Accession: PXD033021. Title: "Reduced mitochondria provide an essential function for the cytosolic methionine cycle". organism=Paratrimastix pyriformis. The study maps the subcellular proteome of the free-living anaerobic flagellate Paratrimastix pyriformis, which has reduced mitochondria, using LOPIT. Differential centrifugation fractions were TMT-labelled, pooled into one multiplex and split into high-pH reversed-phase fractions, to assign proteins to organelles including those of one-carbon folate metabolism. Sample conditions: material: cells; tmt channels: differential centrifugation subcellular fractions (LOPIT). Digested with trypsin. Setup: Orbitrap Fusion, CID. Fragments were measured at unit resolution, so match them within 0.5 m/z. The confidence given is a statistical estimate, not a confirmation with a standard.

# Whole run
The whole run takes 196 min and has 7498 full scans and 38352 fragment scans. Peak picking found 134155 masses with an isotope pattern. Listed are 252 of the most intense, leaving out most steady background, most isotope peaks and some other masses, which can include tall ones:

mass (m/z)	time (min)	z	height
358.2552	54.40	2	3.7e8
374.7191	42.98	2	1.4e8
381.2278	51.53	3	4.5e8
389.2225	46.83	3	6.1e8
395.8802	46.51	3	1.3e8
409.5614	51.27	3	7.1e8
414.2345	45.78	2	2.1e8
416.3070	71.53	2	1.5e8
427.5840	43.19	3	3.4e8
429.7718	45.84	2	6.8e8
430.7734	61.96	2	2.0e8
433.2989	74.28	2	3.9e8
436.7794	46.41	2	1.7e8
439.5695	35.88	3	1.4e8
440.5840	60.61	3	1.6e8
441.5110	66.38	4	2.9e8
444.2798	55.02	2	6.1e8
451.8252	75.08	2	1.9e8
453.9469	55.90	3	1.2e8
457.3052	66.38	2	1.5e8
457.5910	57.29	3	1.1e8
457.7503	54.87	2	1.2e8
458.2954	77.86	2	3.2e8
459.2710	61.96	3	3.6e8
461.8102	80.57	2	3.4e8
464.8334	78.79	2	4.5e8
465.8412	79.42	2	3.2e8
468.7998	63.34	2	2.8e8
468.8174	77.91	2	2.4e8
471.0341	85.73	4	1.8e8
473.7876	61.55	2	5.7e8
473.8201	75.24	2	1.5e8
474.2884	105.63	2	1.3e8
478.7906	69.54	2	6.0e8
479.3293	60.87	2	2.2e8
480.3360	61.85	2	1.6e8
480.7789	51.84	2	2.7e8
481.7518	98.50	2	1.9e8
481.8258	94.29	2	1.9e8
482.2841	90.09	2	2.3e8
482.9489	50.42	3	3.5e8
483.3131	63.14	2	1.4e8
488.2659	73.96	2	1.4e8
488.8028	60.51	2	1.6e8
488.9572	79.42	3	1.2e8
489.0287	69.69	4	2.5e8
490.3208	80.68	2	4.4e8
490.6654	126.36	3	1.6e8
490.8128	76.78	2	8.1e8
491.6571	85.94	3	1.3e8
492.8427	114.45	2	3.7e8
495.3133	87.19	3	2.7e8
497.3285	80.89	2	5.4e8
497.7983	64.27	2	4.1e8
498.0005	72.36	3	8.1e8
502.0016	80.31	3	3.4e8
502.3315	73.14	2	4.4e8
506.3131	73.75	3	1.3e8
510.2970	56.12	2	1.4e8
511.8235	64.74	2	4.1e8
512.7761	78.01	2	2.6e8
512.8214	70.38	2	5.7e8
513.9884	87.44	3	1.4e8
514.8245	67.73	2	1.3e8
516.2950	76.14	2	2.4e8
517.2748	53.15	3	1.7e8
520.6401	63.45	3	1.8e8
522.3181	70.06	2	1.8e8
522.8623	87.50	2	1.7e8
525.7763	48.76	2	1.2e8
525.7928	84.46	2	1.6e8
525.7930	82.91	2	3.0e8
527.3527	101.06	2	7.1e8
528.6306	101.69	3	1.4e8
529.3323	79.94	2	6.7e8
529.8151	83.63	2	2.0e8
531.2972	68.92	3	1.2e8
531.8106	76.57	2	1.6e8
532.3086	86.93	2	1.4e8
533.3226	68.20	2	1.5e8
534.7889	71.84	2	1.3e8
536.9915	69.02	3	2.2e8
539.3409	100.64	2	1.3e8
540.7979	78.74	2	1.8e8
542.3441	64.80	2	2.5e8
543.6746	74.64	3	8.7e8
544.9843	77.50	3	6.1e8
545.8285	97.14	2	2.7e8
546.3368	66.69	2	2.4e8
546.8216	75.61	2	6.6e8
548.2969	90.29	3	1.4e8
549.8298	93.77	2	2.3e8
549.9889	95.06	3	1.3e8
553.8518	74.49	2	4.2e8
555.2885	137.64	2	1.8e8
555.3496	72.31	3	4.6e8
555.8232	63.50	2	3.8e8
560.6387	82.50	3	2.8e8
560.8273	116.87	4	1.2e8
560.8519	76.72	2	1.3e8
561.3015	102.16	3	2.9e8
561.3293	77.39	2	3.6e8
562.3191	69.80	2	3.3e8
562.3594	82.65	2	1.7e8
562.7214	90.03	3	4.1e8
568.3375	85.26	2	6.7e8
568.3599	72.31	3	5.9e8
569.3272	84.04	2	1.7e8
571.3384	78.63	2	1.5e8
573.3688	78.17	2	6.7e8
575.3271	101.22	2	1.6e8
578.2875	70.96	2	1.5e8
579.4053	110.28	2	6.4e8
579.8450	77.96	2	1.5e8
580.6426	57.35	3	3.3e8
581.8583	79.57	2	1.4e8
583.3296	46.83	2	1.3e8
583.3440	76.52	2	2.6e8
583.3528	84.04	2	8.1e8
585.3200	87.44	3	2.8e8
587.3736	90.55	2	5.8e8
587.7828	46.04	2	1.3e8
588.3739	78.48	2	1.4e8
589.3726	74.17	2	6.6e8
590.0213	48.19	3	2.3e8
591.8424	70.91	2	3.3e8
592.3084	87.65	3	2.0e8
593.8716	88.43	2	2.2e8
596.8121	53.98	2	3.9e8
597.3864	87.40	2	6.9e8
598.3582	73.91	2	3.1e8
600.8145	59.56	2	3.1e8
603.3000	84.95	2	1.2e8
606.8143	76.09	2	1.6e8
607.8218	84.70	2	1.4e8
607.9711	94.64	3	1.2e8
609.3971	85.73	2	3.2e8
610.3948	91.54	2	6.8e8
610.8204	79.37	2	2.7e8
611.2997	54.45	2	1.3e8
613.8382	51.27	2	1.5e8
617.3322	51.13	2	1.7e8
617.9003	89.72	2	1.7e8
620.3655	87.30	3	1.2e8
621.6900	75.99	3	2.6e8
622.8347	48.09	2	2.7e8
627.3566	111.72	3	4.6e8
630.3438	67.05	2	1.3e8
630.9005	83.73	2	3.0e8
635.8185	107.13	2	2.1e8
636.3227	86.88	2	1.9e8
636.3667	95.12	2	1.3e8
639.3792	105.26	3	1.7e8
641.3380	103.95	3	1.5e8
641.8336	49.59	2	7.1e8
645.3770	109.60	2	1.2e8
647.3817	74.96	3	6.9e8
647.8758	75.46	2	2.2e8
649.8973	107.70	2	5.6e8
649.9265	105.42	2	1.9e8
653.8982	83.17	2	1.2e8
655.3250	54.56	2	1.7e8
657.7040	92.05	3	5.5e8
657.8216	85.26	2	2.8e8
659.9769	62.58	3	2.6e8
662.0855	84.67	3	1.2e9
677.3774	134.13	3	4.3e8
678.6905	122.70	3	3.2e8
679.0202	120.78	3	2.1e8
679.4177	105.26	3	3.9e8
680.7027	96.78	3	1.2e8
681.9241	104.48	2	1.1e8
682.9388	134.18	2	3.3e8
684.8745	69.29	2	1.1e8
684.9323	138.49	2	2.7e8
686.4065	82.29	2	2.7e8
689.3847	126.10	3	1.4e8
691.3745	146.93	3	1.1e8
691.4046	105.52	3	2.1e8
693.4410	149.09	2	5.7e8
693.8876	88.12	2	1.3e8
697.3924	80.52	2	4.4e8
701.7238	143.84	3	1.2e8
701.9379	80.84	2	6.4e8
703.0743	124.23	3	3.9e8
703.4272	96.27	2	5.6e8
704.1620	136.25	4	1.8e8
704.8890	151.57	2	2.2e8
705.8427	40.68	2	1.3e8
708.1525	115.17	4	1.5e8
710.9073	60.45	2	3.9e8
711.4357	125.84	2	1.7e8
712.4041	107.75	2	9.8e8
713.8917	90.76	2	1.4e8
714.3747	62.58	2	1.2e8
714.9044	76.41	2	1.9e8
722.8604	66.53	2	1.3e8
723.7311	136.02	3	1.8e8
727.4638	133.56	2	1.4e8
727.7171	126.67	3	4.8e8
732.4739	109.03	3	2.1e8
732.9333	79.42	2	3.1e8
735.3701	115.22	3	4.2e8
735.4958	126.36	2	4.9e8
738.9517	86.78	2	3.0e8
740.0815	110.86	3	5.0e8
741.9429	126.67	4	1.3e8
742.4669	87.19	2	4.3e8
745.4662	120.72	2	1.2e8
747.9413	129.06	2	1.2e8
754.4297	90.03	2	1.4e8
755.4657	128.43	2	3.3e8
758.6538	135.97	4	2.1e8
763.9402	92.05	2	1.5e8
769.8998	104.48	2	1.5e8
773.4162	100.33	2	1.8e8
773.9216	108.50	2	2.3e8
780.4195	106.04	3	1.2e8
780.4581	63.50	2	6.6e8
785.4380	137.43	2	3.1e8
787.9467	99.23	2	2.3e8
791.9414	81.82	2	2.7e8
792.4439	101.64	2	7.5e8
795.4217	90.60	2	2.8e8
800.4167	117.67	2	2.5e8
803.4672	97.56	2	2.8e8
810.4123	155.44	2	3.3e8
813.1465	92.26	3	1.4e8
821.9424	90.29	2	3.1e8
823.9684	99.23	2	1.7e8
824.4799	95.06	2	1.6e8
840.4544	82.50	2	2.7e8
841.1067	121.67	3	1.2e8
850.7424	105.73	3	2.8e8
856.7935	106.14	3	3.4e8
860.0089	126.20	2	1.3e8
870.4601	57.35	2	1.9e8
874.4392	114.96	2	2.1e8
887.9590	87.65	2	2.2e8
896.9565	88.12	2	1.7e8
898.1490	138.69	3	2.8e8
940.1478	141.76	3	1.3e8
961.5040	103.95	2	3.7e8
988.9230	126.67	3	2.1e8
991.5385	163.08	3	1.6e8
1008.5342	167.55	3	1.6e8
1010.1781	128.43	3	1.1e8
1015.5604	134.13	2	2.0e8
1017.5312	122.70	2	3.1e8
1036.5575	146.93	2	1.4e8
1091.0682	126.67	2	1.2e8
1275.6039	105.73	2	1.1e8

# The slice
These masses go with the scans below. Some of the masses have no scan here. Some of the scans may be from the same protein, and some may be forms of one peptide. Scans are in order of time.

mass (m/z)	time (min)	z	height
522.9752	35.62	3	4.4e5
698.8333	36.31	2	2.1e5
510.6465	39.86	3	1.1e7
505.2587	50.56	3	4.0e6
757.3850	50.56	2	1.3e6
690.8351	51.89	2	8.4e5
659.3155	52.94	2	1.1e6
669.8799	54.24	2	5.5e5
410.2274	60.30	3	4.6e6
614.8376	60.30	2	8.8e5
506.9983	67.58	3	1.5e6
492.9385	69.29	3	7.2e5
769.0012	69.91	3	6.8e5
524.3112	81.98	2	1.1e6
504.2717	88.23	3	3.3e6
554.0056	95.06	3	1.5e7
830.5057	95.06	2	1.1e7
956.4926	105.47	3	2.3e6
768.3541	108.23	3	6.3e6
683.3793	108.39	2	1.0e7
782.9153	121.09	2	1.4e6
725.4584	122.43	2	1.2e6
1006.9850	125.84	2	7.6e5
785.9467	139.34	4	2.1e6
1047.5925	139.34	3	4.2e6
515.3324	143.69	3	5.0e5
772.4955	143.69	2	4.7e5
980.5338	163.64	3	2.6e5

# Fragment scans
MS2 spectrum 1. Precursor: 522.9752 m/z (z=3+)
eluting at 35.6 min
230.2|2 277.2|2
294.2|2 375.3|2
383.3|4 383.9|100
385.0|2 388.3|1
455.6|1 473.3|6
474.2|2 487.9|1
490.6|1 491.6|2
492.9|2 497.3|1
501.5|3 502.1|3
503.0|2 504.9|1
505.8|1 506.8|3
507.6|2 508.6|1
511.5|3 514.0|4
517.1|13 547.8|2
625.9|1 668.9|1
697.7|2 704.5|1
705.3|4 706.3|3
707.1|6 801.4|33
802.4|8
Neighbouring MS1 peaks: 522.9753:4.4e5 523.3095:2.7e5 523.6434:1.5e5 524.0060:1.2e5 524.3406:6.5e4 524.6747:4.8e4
Peptide call: [+229.1629]-SAIGQDHRPK[+229.1629], likely
Protein: DEAD-box ATP-dependent RNA helicase 6 (PAPYR_4172, A0ABQ8UKN7), if the peptide is right
Marked peaks:
y4^2: 383.9
b3: 501.5
parent-H2O^3: 517.1
b6: 801.4
b6 M+1: 802.4

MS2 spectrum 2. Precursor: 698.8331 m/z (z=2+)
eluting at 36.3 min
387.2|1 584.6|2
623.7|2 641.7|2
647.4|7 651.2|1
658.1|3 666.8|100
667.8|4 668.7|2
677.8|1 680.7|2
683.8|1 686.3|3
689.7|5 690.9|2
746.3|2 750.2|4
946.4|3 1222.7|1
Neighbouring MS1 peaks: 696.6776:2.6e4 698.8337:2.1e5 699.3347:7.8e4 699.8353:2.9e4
Peptide call: [+229.1629]-SQSDVAEM[+15.9949]ER, probable
Protein: Flagellar-associated protein (PAPYR_5659, A0ABQ8ULV6)
Marked peaks:
b4: 647.4
y5: 651.2
parent-H2O^2: 689.7
b5: 746.3
y6: 750.2
b7: 946.4

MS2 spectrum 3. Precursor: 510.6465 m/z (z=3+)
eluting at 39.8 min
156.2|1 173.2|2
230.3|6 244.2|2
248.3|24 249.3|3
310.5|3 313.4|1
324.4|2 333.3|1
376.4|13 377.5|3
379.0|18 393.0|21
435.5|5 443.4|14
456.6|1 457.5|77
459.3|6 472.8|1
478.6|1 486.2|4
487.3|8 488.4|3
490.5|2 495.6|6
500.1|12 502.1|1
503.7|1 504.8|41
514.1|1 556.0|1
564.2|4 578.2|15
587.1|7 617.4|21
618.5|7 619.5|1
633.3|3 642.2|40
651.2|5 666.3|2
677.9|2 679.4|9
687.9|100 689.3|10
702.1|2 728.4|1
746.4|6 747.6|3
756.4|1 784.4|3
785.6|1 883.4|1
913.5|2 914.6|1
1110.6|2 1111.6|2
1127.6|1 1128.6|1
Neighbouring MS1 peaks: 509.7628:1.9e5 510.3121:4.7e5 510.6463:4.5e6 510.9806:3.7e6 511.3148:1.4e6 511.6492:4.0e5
Peptide call: no confident match

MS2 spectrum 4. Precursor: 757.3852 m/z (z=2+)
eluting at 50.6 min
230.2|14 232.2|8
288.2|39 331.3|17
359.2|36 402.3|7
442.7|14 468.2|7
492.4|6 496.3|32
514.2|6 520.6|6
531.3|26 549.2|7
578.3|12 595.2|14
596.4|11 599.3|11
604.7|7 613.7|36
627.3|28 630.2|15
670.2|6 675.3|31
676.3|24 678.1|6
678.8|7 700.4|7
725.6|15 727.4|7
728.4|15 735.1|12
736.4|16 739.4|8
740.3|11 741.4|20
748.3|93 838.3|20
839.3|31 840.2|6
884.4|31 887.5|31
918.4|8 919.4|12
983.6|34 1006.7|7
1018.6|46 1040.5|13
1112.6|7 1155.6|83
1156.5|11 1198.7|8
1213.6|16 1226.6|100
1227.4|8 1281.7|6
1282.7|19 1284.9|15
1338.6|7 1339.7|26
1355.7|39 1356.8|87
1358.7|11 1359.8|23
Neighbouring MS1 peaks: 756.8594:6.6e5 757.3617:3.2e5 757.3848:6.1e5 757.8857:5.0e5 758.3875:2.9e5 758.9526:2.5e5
Peptide call: [+229.1629]-EHMEQVGGEIR, confident
Protein: Syntaxin 1A (PAPYR_5039, A0ABQ8UKN6)
Marked peaks:
y2: 288.2
a1: 331.3
b1: 359.2
b5^2: 442.7
a2: 468.2
b6^2: 492.4
b2: 496.3
y5-NH3: 514.2
y5: 531.3
y10^2: 578.3
a3: 599.3
b3: 627.3
y6: 630.2
a4: 728.4
b4-NH3: 739.4
y7-H2O: 740.3
y7-NH3: 741.4
parent-H2O^2: 748.3
b5: 884.4
y8: 887.5
b6: 983.6
y9: 1018.6
b7: 1040.5
y10: 1155.6
y10 M+1: 1156.5
b9: 1226.6
b9 M+1: 1227.4
b10: 1339.7

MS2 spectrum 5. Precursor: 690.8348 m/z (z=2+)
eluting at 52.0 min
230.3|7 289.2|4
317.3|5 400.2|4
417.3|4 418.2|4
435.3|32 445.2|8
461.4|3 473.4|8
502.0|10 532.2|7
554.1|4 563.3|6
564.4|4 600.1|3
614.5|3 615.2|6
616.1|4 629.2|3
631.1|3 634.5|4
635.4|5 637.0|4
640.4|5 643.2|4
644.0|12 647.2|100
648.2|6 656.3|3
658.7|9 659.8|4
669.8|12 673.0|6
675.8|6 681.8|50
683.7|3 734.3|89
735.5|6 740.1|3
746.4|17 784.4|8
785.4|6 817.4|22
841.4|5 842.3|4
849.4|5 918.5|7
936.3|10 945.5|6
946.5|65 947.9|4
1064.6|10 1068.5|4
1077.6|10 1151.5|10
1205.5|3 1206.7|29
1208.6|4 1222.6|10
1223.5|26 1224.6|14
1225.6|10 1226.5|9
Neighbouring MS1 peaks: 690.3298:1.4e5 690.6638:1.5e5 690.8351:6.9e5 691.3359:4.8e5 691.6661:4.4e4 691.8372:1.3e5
Against scan 2, the neutral mass is about 16.00 Da lighter. Shared peaks include that scan's b4, b5 and b7. Shifted by that mass: that scan's y5 to 635.4, y6 to 734.3.
Peptide call: [+229.1629]-SQSDVAEMER, confident
Protein: Flagellar-associated protein (PAPYR_5659, A0ABQ8ULV6)
Marked peaks:
a1: 289.2
b1: 317.3
y3-NH3: 418.2
y3: 435.3
b2: 445.2
b3: 532.2
b4-H2O: 629.2
y5: 635.4
b4: 647.2
b4 M+1: 648.2
parent-H2O^2: 681.8
y6: 734.3
b5: 746.4
b6: 817.4
y7: 849.4
y8: 936.3
b7: 946.5
y9: 1064.6
b8: 1077.6
b9: 1206.7

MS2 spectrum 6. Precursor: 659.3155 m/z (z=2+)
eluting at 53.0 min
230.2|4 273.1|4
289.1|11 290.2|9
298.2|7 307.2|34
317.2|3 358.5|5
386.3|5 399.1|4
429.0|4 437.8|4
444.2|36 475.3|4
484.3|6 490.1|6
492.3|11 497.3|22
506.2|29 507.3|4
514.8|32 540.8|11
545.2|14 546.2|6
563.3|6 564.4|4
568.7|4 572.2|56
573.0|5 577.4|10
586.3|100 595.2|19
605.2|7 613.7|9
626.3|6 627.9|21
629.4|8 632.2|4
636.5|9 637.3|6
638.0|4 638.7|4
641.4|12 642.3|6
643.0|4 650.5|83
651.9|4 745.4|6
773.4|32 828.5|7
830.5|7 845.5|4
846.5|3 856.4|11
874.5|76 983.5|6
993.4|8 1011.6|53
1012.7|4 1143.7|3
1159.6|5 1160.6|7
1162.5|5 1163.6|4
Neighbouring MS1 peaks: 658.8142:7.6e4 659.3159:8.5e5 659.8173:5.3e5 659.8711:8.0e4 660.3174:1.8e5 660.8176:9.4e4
Peptide call: [+229.1629]-GVC[+57.0215]NLTHC[+57.0215]Q, confident
Protein: DEAD-box ATP-dependent RNA helicase 6 (PAPYR_4172, A0ABQ8UKN7)
Marked peaks:
y4^2: 273.1
y2-H2O: 289.1
y2: 307.2
b2: 386.3
y3: 444.2
b7-H2O^2: 497.3
y4: 545.2
b8-H2O^2: 577.4
b8^2: 586.3
y5-NH3: 641.4
parent-H2O^2: 650.5
b5: 773.4
b6-H2O: 856.4
b6: 874.5
b7: 1011.6
b7 M+1: 1012.7

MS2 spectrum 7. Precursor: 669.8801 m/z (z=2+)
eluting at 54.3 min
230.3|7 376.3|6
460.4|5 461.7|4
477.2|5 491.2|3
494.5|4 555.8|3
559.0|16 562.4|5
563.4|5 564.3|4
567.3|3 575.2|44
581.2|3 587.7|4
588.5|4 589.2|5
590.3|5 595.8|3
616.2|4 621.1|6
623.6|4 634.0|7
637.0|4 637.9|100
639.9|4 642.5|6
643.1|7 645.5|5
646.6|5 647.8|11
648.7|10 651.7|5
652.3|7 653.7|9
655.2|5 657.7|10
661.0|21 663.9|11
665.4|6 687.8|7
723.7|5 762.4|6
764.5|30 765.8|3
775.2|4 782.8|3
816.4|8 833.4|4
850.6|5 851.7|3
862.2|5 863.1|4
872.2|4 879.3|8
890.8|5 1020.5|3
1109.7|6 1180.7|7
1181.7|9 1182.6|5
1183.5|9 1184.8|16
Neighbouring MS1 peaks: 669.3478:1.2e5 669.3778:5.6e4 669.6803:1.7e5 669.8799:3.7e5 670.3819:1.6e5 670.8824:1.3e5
Peptide call: [+229.1629]-TEDVTSTK[+229.1629], confident
Protein: DEAD-box ATP-dependent RNA helicase 6 (PAPYR_4172, A0ABQ8UKN7)
Marked peaks:
y1: 376.3
y2: 477.2
b3: 575.2
parent-H2O^2: 661.0
y4: 665.4
y5: 764.5

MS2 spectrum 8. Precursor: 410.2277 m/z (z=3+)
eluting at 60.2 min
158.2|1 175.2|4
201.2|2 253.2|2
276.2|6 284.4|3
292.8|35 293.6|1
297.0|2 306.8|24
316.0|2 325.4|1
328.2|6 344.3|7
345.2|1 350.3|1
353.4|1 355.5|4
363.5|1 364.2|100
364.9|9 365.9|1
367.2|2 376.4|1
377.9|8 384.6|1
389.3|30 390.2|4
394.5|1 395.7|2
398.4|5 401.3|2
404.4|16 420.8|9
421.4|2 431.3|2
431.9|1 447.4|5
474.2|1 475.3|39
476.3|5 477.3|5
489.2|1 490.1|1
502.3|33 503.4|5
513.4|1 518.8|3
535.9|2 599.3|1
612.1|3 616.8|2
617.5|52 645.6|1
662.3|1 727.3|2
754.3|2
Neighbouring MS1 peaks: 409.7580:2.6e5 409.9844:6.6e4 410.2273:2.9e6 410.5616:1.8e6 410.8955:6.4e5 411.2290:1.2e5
Peptide call: [+229.1629]-NMHDILTR, confident
Protein: Syntaxin 1A (PAPYR_5039, A0ABQ8UKN6)
Marked peaks:
y1: 175.2
y2: 276.2
b3^2: 306.8
b1: 344.3
b4^2: 364.2
y6^2: 377.9
y3: 389.3
y3 M+1: 390.2
parent-H2O^3: 404.4
b5^2: 420.8
a2: 447.4
b2: 475.3
b2 M+1: 476.3
b6^2: 477.3
y4: 502.3
y4 M+1: 503.4
b7-H2O^2: 518.8
y5: 617.5
b4: 727.3

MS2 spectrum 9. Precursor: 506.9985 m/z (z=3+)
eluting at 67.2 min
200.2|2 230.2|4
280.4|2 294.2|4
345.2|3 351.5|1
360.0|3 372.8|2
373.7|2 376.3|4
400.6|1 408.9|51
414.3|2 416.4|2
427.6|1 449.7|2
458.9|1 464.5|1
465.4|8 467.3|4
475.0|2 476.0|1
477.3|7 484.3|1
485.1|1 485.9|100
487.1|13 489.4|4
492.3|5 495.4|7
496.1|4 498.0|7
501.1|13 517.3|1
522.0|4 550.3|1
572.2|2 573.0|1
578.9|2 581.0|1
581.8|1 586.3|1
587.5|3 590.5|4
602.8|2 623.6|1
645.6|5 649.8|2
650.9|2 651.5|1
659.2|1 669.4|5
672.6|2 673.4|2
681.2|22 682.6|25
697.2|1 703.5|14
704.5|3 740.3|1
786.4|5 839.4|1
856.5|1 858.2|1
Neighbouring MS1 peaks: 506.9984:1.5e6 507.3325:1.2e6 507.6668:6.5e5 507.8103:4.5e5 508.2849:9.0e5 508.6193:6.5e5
Peptide call: [+229.1629]-K[+229.1629]NDLITK[+229.1629], confident
Protein: Flagellar-associated protein (PAPYR_5659, A0ABQ8ULV6)
Marked peaks:
b1^2: 294.2
y1: 376.3
b3^2: 408.9
b4^2: 465.4
y2: 477.3
parent-H2O^3: 501.1
b5^2: 522.0
b1: 587.5
y3: 590.5
a2: 673.4
y4: 703.5
y4 M+1: 704.5

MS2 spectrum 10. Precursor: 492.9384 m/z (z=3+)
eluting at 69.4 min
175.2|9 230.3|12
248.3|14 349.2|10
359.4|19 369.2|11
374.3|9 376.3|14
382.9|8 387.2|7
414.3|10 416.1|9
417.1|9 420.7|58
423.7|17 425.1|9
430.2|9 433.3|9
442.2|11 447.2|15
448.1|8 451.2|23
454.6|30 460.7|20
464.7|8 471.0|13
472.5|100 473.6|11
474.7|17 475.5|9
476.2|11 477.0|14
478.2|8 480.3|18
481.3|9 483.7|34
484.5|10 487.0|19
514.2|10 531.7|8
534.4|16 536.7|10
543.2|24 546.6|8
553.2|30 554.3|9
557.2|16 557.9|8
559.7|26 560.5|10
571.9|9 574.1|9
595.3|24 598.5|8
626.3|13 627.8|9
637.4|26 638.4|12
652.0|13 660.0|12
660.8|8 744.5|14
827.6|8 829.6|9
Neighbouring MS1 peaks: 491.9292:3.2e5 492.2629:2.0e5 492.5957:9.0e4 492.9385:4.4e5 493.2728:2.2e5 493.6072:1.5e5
Peptide call: [+229.1629]-REPIDYDALR, probable
Protein: Protein kinase domain-containing protein (PAPYR_7354, A0ABQ8UIE6)
Marked peaks:
y1: 175.2
y3: 359.4
b5^2: 420.7
y7^2: 433.3
y9^2: 546.6
b8^2 or b3-NH3: 595.3
y5: 637.4
y5 M+1: 638.4
b9^2: 652.0

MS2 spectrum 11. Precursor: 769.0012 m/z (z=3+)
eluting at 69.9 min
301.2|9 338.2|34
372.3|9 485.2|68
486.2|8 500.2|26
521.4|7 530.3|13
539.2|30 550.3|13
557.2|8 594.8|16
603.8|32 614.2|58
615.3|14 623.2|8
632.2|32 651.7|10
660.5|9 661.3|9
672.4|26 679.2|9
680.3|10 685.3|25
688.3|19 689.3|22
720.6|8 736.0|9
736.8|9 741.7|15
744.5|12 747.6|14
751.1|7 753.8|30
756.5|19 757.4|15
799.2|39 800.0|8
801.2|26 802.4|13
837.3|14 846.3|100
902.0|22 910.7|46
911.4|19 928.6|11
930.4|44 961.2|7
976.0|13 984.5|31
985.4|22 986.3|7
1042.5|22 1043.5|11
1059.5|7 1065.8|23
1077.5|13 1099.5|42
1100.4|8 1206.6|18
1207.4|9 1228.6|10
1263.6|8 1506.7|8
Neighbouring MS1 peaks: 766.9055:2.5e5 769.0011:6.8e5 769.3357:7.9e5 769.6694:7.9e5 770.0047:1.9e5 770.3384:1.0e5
Peptide call: [+229.1629]-AAGAGDEEM[+15.9949]EGGGENAEFYR, confident
Protein: Syntaxin 1A (PAPYR_5039, A0ABQ8UKN6)
Marked peaks:
b1: 301.2
y2: 338.2
b2: 372.3
y3: 485.2
y3 M+1: 486.2
b4: 500.2
b9^2 or b5-H2O: 539.2
y10^2: 550.3
b5: 557.2
b10-H2O^2: 594.8
b10^2: 603.8
y4: 614.2
y4 M+1: 615.3
b11-H2O^2: 623.2
b11^2: 632.2
b6: 672.4
y12-H2O^2: 679.2
y5: 685.3
y12^2: 688.3
b13^2: 689.3
b14^2: 753.8
y6: 799.2
y6 M+1: 800.0
b7: 801.2
b16-H2O^2: 837.3
b16^2: 846.3
b17-H2O^2: 902.0
b17^2: 910.7
b8: 930.4
b18^2: 984.5
y8: 985.4
y8 M+1: 986.3
y9: 1042.5
y9 M+1: 1043.5
b9-H2O: 1059.5
b19^2: 1065.8
b9: 1077.5
y10: 1099.5
y10 M+1: 1100.4
b10: 1206.6
b10 M+1: 1207.4
y11: 1228.6
b11: 1263.6
b14: 1506.7

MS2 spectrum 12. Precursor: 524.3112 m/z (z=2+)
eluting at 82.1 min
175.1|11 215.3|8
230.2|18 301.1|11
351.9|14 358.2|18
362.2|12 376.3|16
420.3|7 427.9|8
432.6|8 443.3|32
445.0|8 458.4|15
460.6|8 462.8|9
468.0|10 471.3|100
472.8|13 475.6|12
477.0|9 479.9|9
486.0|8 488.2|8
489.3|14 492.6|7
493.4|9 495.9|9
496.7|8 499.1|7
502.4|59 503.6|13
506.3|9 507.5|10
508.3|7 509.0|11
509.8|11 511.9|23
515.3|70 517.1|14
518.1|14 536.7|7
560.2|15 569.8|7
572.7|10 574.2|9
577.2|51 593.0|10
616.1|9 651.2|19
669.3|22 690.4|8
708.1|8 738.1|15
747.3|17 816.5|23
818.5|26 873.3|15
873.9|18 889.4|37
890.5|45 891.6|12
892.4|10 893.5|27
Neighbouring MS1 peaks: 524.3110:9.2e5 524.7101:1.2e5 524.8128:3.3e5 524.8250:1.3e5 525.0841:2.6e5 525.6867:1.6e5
Peptide call: no peptide assigned

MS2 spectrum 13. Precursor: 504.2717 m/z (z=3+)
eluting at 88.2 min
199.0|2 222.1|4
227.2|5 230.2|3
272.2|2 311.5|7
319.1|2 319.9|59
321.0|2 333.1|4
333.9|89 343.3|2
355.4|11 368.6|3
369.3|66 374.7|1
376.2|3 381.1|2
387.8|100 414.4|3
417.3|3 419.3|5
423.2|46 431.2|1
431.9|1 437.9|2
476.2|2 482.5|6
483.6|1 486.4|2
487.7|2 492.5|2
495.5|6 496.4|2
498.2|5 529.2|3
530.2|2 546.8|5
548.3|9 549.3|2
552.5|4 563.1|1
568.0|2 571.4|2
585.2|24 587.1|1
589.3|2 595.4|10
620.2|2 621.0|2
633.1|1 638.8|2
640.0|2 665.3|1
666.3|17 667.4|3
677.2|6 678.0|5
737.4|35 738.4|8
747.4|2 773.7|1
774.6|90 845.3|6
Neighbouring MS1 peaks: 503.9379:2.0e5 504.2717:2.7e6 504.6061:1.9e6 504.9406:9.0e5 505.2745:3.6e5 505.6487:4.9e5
Peptide call: [+229.1629]-LWHAPEEFPR, confident
Protein: DUF4380 domain-containing protein (PAPYR_3142, A0ABQ8UMW6)
Marked peaks:
b3^2: 333.9
b1: 343.3
b4^2: 369.3
y6^2: 387.8
y3: 419.3
y7^2: 423.2
b2: 529.2
b7^2: 546.8
y4: 548.3
y4 M+1: 549.3
y9^2: 585.2
b8^2: 620.2
b3: 666.3
b3 M+1: 667.4
y5: 677.2
b4: 737.4
b4 M+1: 738.4
y6: 774.6
y7: 845.3

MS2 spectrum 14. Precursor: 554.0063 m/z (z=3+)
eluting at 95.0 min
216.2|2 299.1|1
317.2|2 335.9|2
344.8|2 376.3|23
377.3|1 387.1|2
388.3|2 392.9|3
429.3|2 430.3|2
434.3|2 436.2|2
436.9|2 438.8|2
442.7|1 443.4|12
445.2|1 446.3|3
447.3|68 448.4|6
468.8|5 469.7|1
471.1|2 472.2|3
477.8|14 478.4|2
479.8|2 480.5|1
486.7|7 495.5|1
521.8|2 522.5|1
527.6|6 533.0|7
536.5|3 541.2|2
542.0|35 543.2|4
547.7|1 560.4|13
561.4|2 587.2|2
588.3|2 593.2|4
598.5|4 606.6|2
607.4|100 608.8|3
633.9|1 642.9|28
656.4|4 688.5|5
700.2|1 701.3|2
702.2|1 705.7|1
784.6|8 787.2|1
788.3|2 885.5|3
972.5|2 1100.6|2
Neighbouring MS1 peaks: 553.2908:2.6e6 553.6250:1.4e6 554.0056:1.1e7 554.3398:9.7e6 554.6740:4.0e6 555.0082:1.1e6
Peptide call: [+229.1629]-ELALQTSQIAK[+229.1629], confident
Protein: DEAD-box ATP-dependent RNA helicase 6 (PAPYR_4172, A0ABQ8UKN7)
Marked peaks:
y4^2: 344.8
y1: 376.3
y1 M+1: 377.3
b5^2: 392.9
y6^2: 438.8
b6^2: 443.4
y2: 447.3
y2 M+1: 448.4
b2: 472.2
b7-H2O^2: 477.8
b8-H2O^2: 542.0
y3: 560.4
y3 M+1: 561.4
b9-H2O^2: 598.5
b9^2: 607.4
b4: 656.4
y4: 688.5
b5: 784.6
b6: 885.5
b7: 972.5
b8: 1100.6

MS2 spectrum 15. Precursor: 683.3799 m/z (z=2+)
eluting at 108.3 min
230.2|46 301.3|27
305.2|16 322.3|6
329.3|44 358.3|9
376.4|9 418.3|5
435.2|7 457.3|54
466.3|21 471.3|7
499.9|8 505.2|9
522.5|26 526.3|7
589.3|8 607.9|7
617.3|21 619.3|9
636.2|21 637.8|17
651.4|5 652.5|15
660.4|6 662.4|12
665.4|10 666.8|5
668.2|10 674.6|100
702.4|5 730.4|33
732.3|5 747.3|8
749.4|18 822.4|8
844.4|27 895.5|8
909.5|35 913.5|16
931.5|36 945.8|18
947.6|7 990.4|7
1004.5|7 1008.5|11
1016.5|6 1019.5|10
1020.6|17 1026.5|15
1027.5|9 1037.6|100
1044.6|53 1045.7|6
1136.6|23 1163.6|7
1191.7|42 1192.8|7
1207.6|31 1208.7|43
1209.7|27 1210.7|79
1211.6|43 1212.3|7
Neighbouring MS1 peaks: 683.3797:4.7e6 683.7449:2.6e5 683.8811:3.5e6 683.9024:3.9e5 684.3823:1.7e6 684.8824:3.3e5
Peptide call: [+229.1629]-VQC[+57.0215]LNSLFR, confident
Protein: DEAD-box ATP-dependent RNA helicase 6 (PAPYR_4172, A0ABQ8UKN7)
Marked peaks:
a1: 301.3
y2-NH3: 305.2
y2: 322.3
b1: 329.3
y3-NH3: 418.3
y3: 435.2
b2: 457.3
y4-NH3: 505.2
a3: 589.3
b3: 617.3
y5-NH3: 619.3
y5: 636.2
parent-H2O^2: 674.6
a4: 702.4
b4: 730.4
y6: 749.4
b5: 844.4
y7: 909.5
b6-H2O: 913.5
b6: 931.5
a7: 1016.5
y8-H2O: 1019.5
b7-H2O: 1026.5
y8: 1037.6
b7: 1044.6
b7 M+1: 1045.7
a8: 1163.6
b8: 1191.7
b8 M+1: 1192.8

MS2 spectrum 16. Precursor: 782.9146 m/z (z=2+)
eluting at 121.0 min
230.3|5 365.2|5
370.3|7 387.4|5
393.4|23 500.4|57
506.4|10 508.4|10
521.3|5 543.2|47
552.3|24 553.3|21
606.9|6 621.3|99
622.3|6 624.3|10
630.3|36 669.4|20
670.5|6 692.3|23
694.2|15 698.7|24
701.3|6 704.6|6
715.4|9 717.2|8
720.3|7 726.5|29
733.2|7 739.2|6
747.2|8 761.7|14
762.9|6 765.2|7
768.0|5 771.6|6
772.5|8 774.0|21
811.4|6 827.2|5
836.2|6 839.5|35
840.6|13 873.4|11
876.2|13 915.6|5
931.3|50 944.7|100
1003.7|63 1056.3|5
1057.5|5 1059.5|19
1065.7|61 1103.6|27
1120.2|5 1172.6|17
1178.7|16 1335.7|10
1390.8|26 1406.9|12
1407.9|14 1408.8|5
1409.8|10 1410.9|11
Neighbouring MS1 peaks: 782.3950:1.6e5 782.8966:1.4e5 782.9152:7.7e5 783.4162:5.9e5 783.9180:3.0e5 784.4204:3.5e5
Peptide call: [+229.1629]-YIDAFPELPDR, confident
Protein: EGF-like domain-containing protein (PAPYR_1514, A0ABQ8UW96)
Marked peaks:
a1: 365.2
y3-NH3: 370.3
y3: 387.4
b1: 393.4
y4: 500.4
b2: 506.4
b3: 621.3
b3 M+1: 622.3
b4: 692.3
y6: 726.5
parent-H2O^2: 774.0
a5: 811.4
b5: 839.5
b5 M+1: 840.6
y7: 873.4
y8: 944.7
y9: 1059.5
b7: 1065.7
y10: 1172.6
b8: 1178.7
b10: 1390.8

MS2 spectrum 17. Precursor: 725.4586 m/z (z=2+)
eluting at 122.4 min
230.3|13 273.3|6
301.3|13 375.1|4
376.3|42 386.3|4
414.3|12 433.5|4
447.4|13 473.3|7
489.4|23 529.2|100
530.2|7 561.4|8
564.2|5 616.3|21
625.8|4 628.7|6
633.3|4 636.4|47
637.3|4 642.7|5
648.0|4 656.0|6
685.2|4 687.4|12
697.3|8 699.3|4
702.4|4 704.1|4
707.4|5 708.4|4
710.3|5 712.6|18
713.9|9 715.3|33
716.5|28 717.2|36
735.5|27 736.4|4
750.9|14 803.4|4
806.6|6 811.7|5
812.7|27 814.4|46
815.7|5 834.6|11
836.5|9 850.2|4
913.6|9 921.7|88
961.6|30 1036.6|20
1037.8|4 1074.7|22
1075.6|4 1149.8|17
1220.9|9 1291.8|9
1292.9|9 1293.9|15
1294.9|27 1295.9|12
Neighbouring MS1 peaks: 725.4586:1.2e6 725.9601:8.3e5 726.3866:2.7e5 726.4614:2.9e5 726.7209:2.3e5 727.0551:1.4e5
Peptide call: [+229.1629]-ALDSVVFIK[+229.1629], confident
Protein: DUF4380 domain-containing protein (PAPYR_3142, A0ABQ8UMW6)
Marked peaks:
a1: 273.3
b1: 301.3
y1: 376.3
a2: 386.3
b2: 414.3
y2: 489.4
b3: 529.2
b3 M+1: 530.2
b4: 616.3
y3: 636.4
y3 M+1: 637.3
a5: 687.4
b5-H2O: 697.3
b5: 715.3
y4: 735.5
y4 M+1: 736.4
b6: 814.4
y5: 834.6
y6: 921.7
b7: 961.6
y7: 1036.6
y7 M+1: 1037.8
b8: 1074.7
b8 M+1: 1075.6
y8: 1149.8

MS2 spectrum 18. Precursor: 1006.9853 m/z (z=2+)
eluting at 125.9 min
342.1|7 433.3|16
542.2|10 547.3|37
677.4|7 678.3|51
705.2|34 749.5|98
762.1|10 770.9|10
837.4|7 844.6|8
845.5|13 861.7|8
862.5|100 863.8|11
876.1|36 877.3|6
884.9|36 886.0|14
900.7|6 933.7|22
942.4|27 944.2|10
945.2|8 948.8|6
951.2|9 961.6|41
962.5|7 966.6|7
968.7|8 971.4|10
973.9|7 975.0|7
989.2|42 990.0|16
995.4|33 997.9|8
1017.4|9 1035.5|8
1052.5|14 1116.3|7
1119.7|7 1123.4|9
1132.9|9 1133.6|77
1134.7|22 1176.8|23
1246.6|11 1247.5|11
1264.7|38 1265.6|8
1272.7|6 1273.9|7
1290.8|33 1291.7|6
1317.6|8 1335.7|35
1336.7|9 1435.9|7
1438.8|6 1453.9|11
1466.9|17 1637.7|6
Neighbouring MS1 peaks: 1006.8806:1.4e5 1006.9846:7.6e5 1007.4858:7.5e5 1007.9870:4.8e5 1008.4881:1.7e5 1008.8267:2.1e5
Peptide call: [+42.0106]-SDPMSYNGGTVLAMNGK[+229.1629], confident
Protein: Proteasome subunit beta type-3 (PAPYR_2244, A0ABQ8UPX2)
Marked peaks:
b3: 342.1
y2: 433.3
b5-H2O: 542.2
y3: 547.3
y4: 678.3
b6-H2O: 705.2
y5: 749.5
y13-H2O^2: 762.1
y13^2: 770.9
b7: 837.4
y6-H2O: 844.6
y6-NH3: 845.5
y6: 862.5
y15^2: 884.9
y16-H2O^2: 933.7
b9: 951.2
y7: 961.6
y7 M+1: 962.5
parent-H2O^2: 997.9
b10-NH3: 1035.5
b10: 1052.5
y9: 1119.7
b11-H2O: 1133.6
b11-H2O M+1: 1134.7
y10: 1176.8
b12-H2O: 1246.6
b12-NH3: 1247.5
b12: 1264.7
b12 M+1: 1265.6
y11-H2O: 1272.7
y11-NH3: 1273.9
y11: 1290.8
y11 M+1: 1291.7
b13-H2O: 1317.6
b13: 1335.7
b13 M+1: 1336.7
y12-H2O: 1435.9
a14: 1438.8
y12: 1453.9
b14: 1466.9
b16: 1637.7

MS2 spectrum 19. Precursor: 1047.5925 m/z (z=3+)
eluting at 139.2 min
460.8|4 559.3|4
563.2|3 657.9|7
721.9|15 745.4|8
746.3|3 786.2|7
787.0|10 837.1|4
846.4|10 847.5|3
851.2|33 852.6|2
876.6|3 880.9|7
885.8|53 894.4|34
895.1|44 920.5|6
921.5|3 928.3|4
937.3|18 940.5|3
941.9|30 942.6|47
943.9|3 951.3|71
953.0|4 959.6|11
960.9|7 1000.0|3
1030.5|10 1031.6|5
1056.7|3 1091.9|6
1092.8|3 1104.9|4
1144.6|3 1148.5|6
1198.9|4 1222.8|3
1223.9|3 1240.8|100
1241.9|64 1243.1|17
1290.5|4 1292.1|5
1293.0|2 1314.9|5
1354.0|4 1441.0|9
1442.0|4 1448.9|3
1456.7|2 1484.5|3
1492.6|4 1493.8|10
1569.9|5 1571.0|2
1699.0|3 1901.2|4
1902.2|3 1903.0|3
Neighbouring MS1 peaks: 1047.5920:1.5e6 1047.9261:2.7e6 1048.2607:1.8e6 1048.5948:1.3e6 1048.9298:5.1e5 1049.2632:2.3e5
Peptide call: [+229.1629]-GFEK[+229.1629]PSPIQEESIPLALTGESILAR, confident
Protein: DEAD-box ATP-dependent RNA helicase 6 (PAPYR_4172, A0ABQ8UKN7)
Marked peaks:
b4^2: 460.8
y5: 559.3
b3: 563.2
b8^2: 657.9
b9^2: 721.9
y7: 745.4
y7 M+1: 746.3
y8: 846.4
y8 M+1: 847.5
b11^2: 851.2
b12-H2O^2 or b12-NH3^2: 885.8
b12^2: 894.4
b4: 920.5
b4 M+1: 921.5
b13-H2O^2: 941.9
b13^2: 951.3
y9: 959.6
y10: 1030.5
y10 M+1: 1031.6
b16^2: 1091.9
b18^2: 1198.9
y12: 1240.8
y12 M+1: 1241.9
b8: 1314.9
y14: 1441.0
y14 M+1: 1442.0
y15: 1569.9
y15 M+1: 1571.0
y16: 1699.0

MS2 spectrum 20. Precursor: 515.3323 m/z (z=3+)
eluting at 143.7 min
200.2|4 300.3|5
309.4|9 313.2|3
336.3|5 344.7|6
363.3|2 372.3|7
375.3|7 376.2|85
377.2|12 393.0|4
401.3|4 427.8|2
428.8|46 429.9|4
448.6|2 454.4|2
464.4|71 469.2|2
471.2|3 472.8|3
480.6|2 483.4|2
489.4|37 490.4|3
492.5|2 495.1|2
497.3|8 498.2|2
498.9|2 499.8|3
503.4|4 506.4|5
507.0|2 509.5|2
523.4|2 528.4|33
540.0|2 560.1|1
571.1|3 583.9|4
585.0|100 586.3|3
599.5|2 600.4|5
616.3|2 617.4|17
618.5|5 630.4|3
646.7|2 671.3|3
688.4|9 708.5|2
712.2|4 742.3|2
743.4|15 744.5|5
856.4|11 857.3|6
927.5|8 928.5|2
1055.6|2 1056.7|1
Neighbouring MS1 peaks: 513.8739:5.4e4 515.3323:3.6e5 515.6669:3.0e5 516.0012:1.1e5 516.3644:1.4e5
Peptide call: [+229.1629]-ALDTLLAQLK[+229.1629], confident
Protein: Flagellar-associated protein (PAPYR_5659, A0ABQ8ULV6)
Marked peaks:
y3^2: 309.4
y4^2: 344.7
b5^2: 372.3
y1: 376.2
y1 M+1: 377.2
y5^2: 401.3
b6^2: 428.8
b7^2: 464.4
y2: 489.4
y2 M+1: 490.4
b8^2: 528.4
b9^2: 585.0
y3-NH3: 600.4
y3: 617.4
y3 M+1: 618.5
b4: 630.4
y4: 688.4
b5: 743.4
b5 M+1: 744.5
b6: 856.4
b6 M+1: 857.3
b7: 927.5
b7 M+1: 928.5
b8: 1055.6
b8 M+1: 1056.7

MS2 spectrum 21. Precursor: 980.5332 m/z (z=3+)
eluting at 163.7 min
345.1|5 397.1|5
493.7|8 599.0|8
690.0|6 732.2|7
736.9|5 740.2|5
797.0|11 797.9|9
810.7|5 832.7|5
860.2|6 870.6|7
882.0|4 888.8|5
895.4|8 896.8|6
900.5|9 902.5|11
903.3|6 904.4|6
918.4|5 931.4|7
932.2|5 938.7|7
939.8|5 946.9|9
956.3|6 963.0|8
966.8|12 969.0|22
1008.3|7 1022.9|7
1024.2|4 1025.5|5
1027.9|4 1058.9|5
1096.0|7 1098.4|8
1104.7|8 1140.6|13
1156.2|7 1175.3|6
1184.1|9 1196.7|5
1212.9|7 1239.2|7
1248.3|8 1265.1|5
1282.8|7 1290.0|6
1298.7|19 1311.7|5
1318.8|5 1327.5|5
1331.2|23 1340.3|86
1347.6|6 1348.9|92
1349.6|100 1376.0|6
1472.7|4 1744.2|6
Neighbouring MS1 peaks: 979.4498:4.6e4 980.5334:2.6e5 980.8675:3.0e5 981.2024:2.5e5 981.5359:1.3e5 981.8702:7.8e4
Peptide call: DLGTEIK[+229.1629]PIPADIPLELYASQTTPQ, confident
Protein: DEAD-box ATP-dependent RNA helicase 6 (PAPYR_4172, A0ABQ8UKN7)
Marked peaks:
y3: 345.1
b9^2: 599.0
y7: 732.2
b13^2: 797.0
y8: 895.4
b16^2: 966.8
y9: 1008.3
b18^2: 1104.7
b19^2: 1140.6
y19^2: 1156.2
b20^2: 1184.1
b9: 1196.7
y20^2: 1212.9
b22^2: 1298.7
y22-H2O^2: 1318.8
b23^2: 1348.9

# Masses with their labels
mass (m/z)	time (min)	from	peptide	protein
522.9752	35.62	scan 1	[+229.1629]-SAIGQDHRPK[+229.1629] (uncertain)	DEAD-box ATP-dependent RNA helicase 6 (A0ABQ8UKN7), if the peptide is right
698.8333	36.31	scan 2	[+229.1629]-SQSDVAEM[+15.9949]ER	Flagellar-associated protein (A0ABQ8ULV6)
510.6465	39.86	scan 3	unassigned	-
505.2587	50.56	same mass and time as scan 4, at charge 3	[+229.1629]-EHMEQVGGEIR	Syntaxin 1A (A0ABQ8UKN6)
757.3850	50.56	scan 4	[+229.1629]-EHMEQVGGEIR	Syntaxin 1A (A0ABQ8UKN6)
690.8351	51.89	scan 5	[+229.1629]-SQSDVAEMER	Flagellar-associated protein (A0ABQ8ULV6)
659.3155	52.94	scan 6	[+229.1629]-GVC[+57.0215]NLTHC[+57.0215]Q	DEAD-box ATP-dependent RNA helicase 6 (A0ABQ8UKN7)
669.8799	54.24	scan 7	[+229.1629]-TEDVTSTK[+229.1629]	DEAD-box ATP-dependent RNA helicase 6 (A0ABQ8UKN7)
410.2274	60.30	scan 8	[+229.1629]-NMHDILTR	Syntaxin 1A (A0ABQ8UKN6)
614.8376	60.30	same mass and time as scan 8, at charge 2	[+229.1629]-NMHDILTR	Syntaxin 1A (A0ABQ8UKN6)
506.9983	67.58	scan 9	[+229.1629]-K[+229.1629]NDLITK[+229.1629]	Flagellar-associated protein (A0ABQ8ULV6)
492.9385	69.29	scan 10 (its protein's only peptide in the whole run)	[+229.1629]-REPIDYDALR	Protein kinase domain-containing protein (A0ABQ8UIE6) (rests on one peptide)
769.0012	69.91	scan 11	[+229.1629]-AAGAGDEEM[+15.9949]EGGGENAEFYR	Syntaxin 1A (A0ABQ8UKN6)
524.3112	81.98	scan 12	unassigned	-
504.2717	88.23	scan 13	[+229.1629]-LWHAPEEFPR	DUF4380 domain-containing protein (A0ABQ8UMW6)
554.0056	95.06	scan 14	[+229.1629]-ELALQTSQIAK[+229.1629]	DEAD-box ATP-dependent RNA helicase 6 (A0ABQ8UKN7)
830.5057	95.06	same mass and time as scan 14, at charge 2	[+229.1629]-ELALQTSQIAK[+229.1629]	DEAD-box ATP-dependent RNA helicase 6 (A0ABQ8UKN7)
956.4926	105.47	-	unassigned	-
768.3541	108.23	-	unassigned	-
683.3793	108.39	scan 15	[+229.1629]-VQC[+57.0215]LNSLFR	DEAD-box ATP-dependent RNA helicase 6 (A0ABQ8UKN7)
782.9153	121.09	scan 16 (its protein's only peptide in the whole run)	[+229.1629]-YIDAFPELPDR	EGF-like domain-containing protein (A0ABQ8UW96) (rests on one peptide)
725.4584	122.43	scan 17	[+229.1629]-ALDSVVFIK[+229.1629]	DUF4380 domain-containing protein (A0ABQ8UMW6)
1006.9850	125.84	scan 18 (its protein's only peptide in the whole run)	[+42.0106]-SDPMSYNGGTVLAMNGK[+229.1629]	Proteasome subunit beta type-3 (A0ABQ8UPX2) (rests on one peptide)
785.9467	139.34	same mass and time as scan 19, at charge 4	[+229.1629]-GFEK[+229.1629]PSPIQEESIPLALTGESILAR	DEAD-box ATP-dependent RNA helicase 6 (A0ABQ8UKN7)
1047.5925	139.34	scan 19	[+229.1629]-GFEK[+229.1629]PSPIQEESIPLALTGESILAR	DEAD-box ATP-dependent RNA helicase 6 (A0ABQ8UKN7)
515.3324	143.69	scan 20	[+229.1629]-ALDTLLAQLK[+229.1629]	Flagellar-associated protein (A0ABQ8ULV6)
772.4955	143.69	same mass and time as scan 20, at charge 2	[+229.1629]-ALDTLLAQLK[+229.1629]	Flagellar-associated protein (A0ABQ8ULV6)
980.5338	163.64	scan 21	DLGTEIK[+229.1629]PIPADIPLELYASQTTPQ	DEAD-box ATP-dependent RNA helicase 6 (A0ABQ8UKN7)

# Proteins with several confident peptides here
- Scans 2, 5, 9 and 20: 3 peptides of Flagellar-associated protein (PAPYR_5659, A0ABQ8ULV6). These scans cover residues 522-531, 547-553 and 767-776 of its 1027 residues.
- Scans 4, 8 and 11: 3 peptides of Syntaxin 1A (PAPYR_5039, A0ABQ8UKN6). These scans cover residues 23-42, 49-59 and 124-131 of its 294 residues.
- Scans 6, 7, 14, 15, 19 and 21: 6 peptides of DEAD-box ATP-dependent RNA helicase 6 (PAPYR_4172, A0ABQ8UKN7). These scans cover residues 86-93, 114-138, 174-184, 231-239, 320-328 and 450-474 of its 474 residues. Scan 1 may belong here too.
- Scans 13 and 17: 2 peptides of DUF4380 domain-containing protein (PAPYR_3142, A0ABQ8UMW6). These scans cover residues 69-78 and 258-266 of its 361 residues.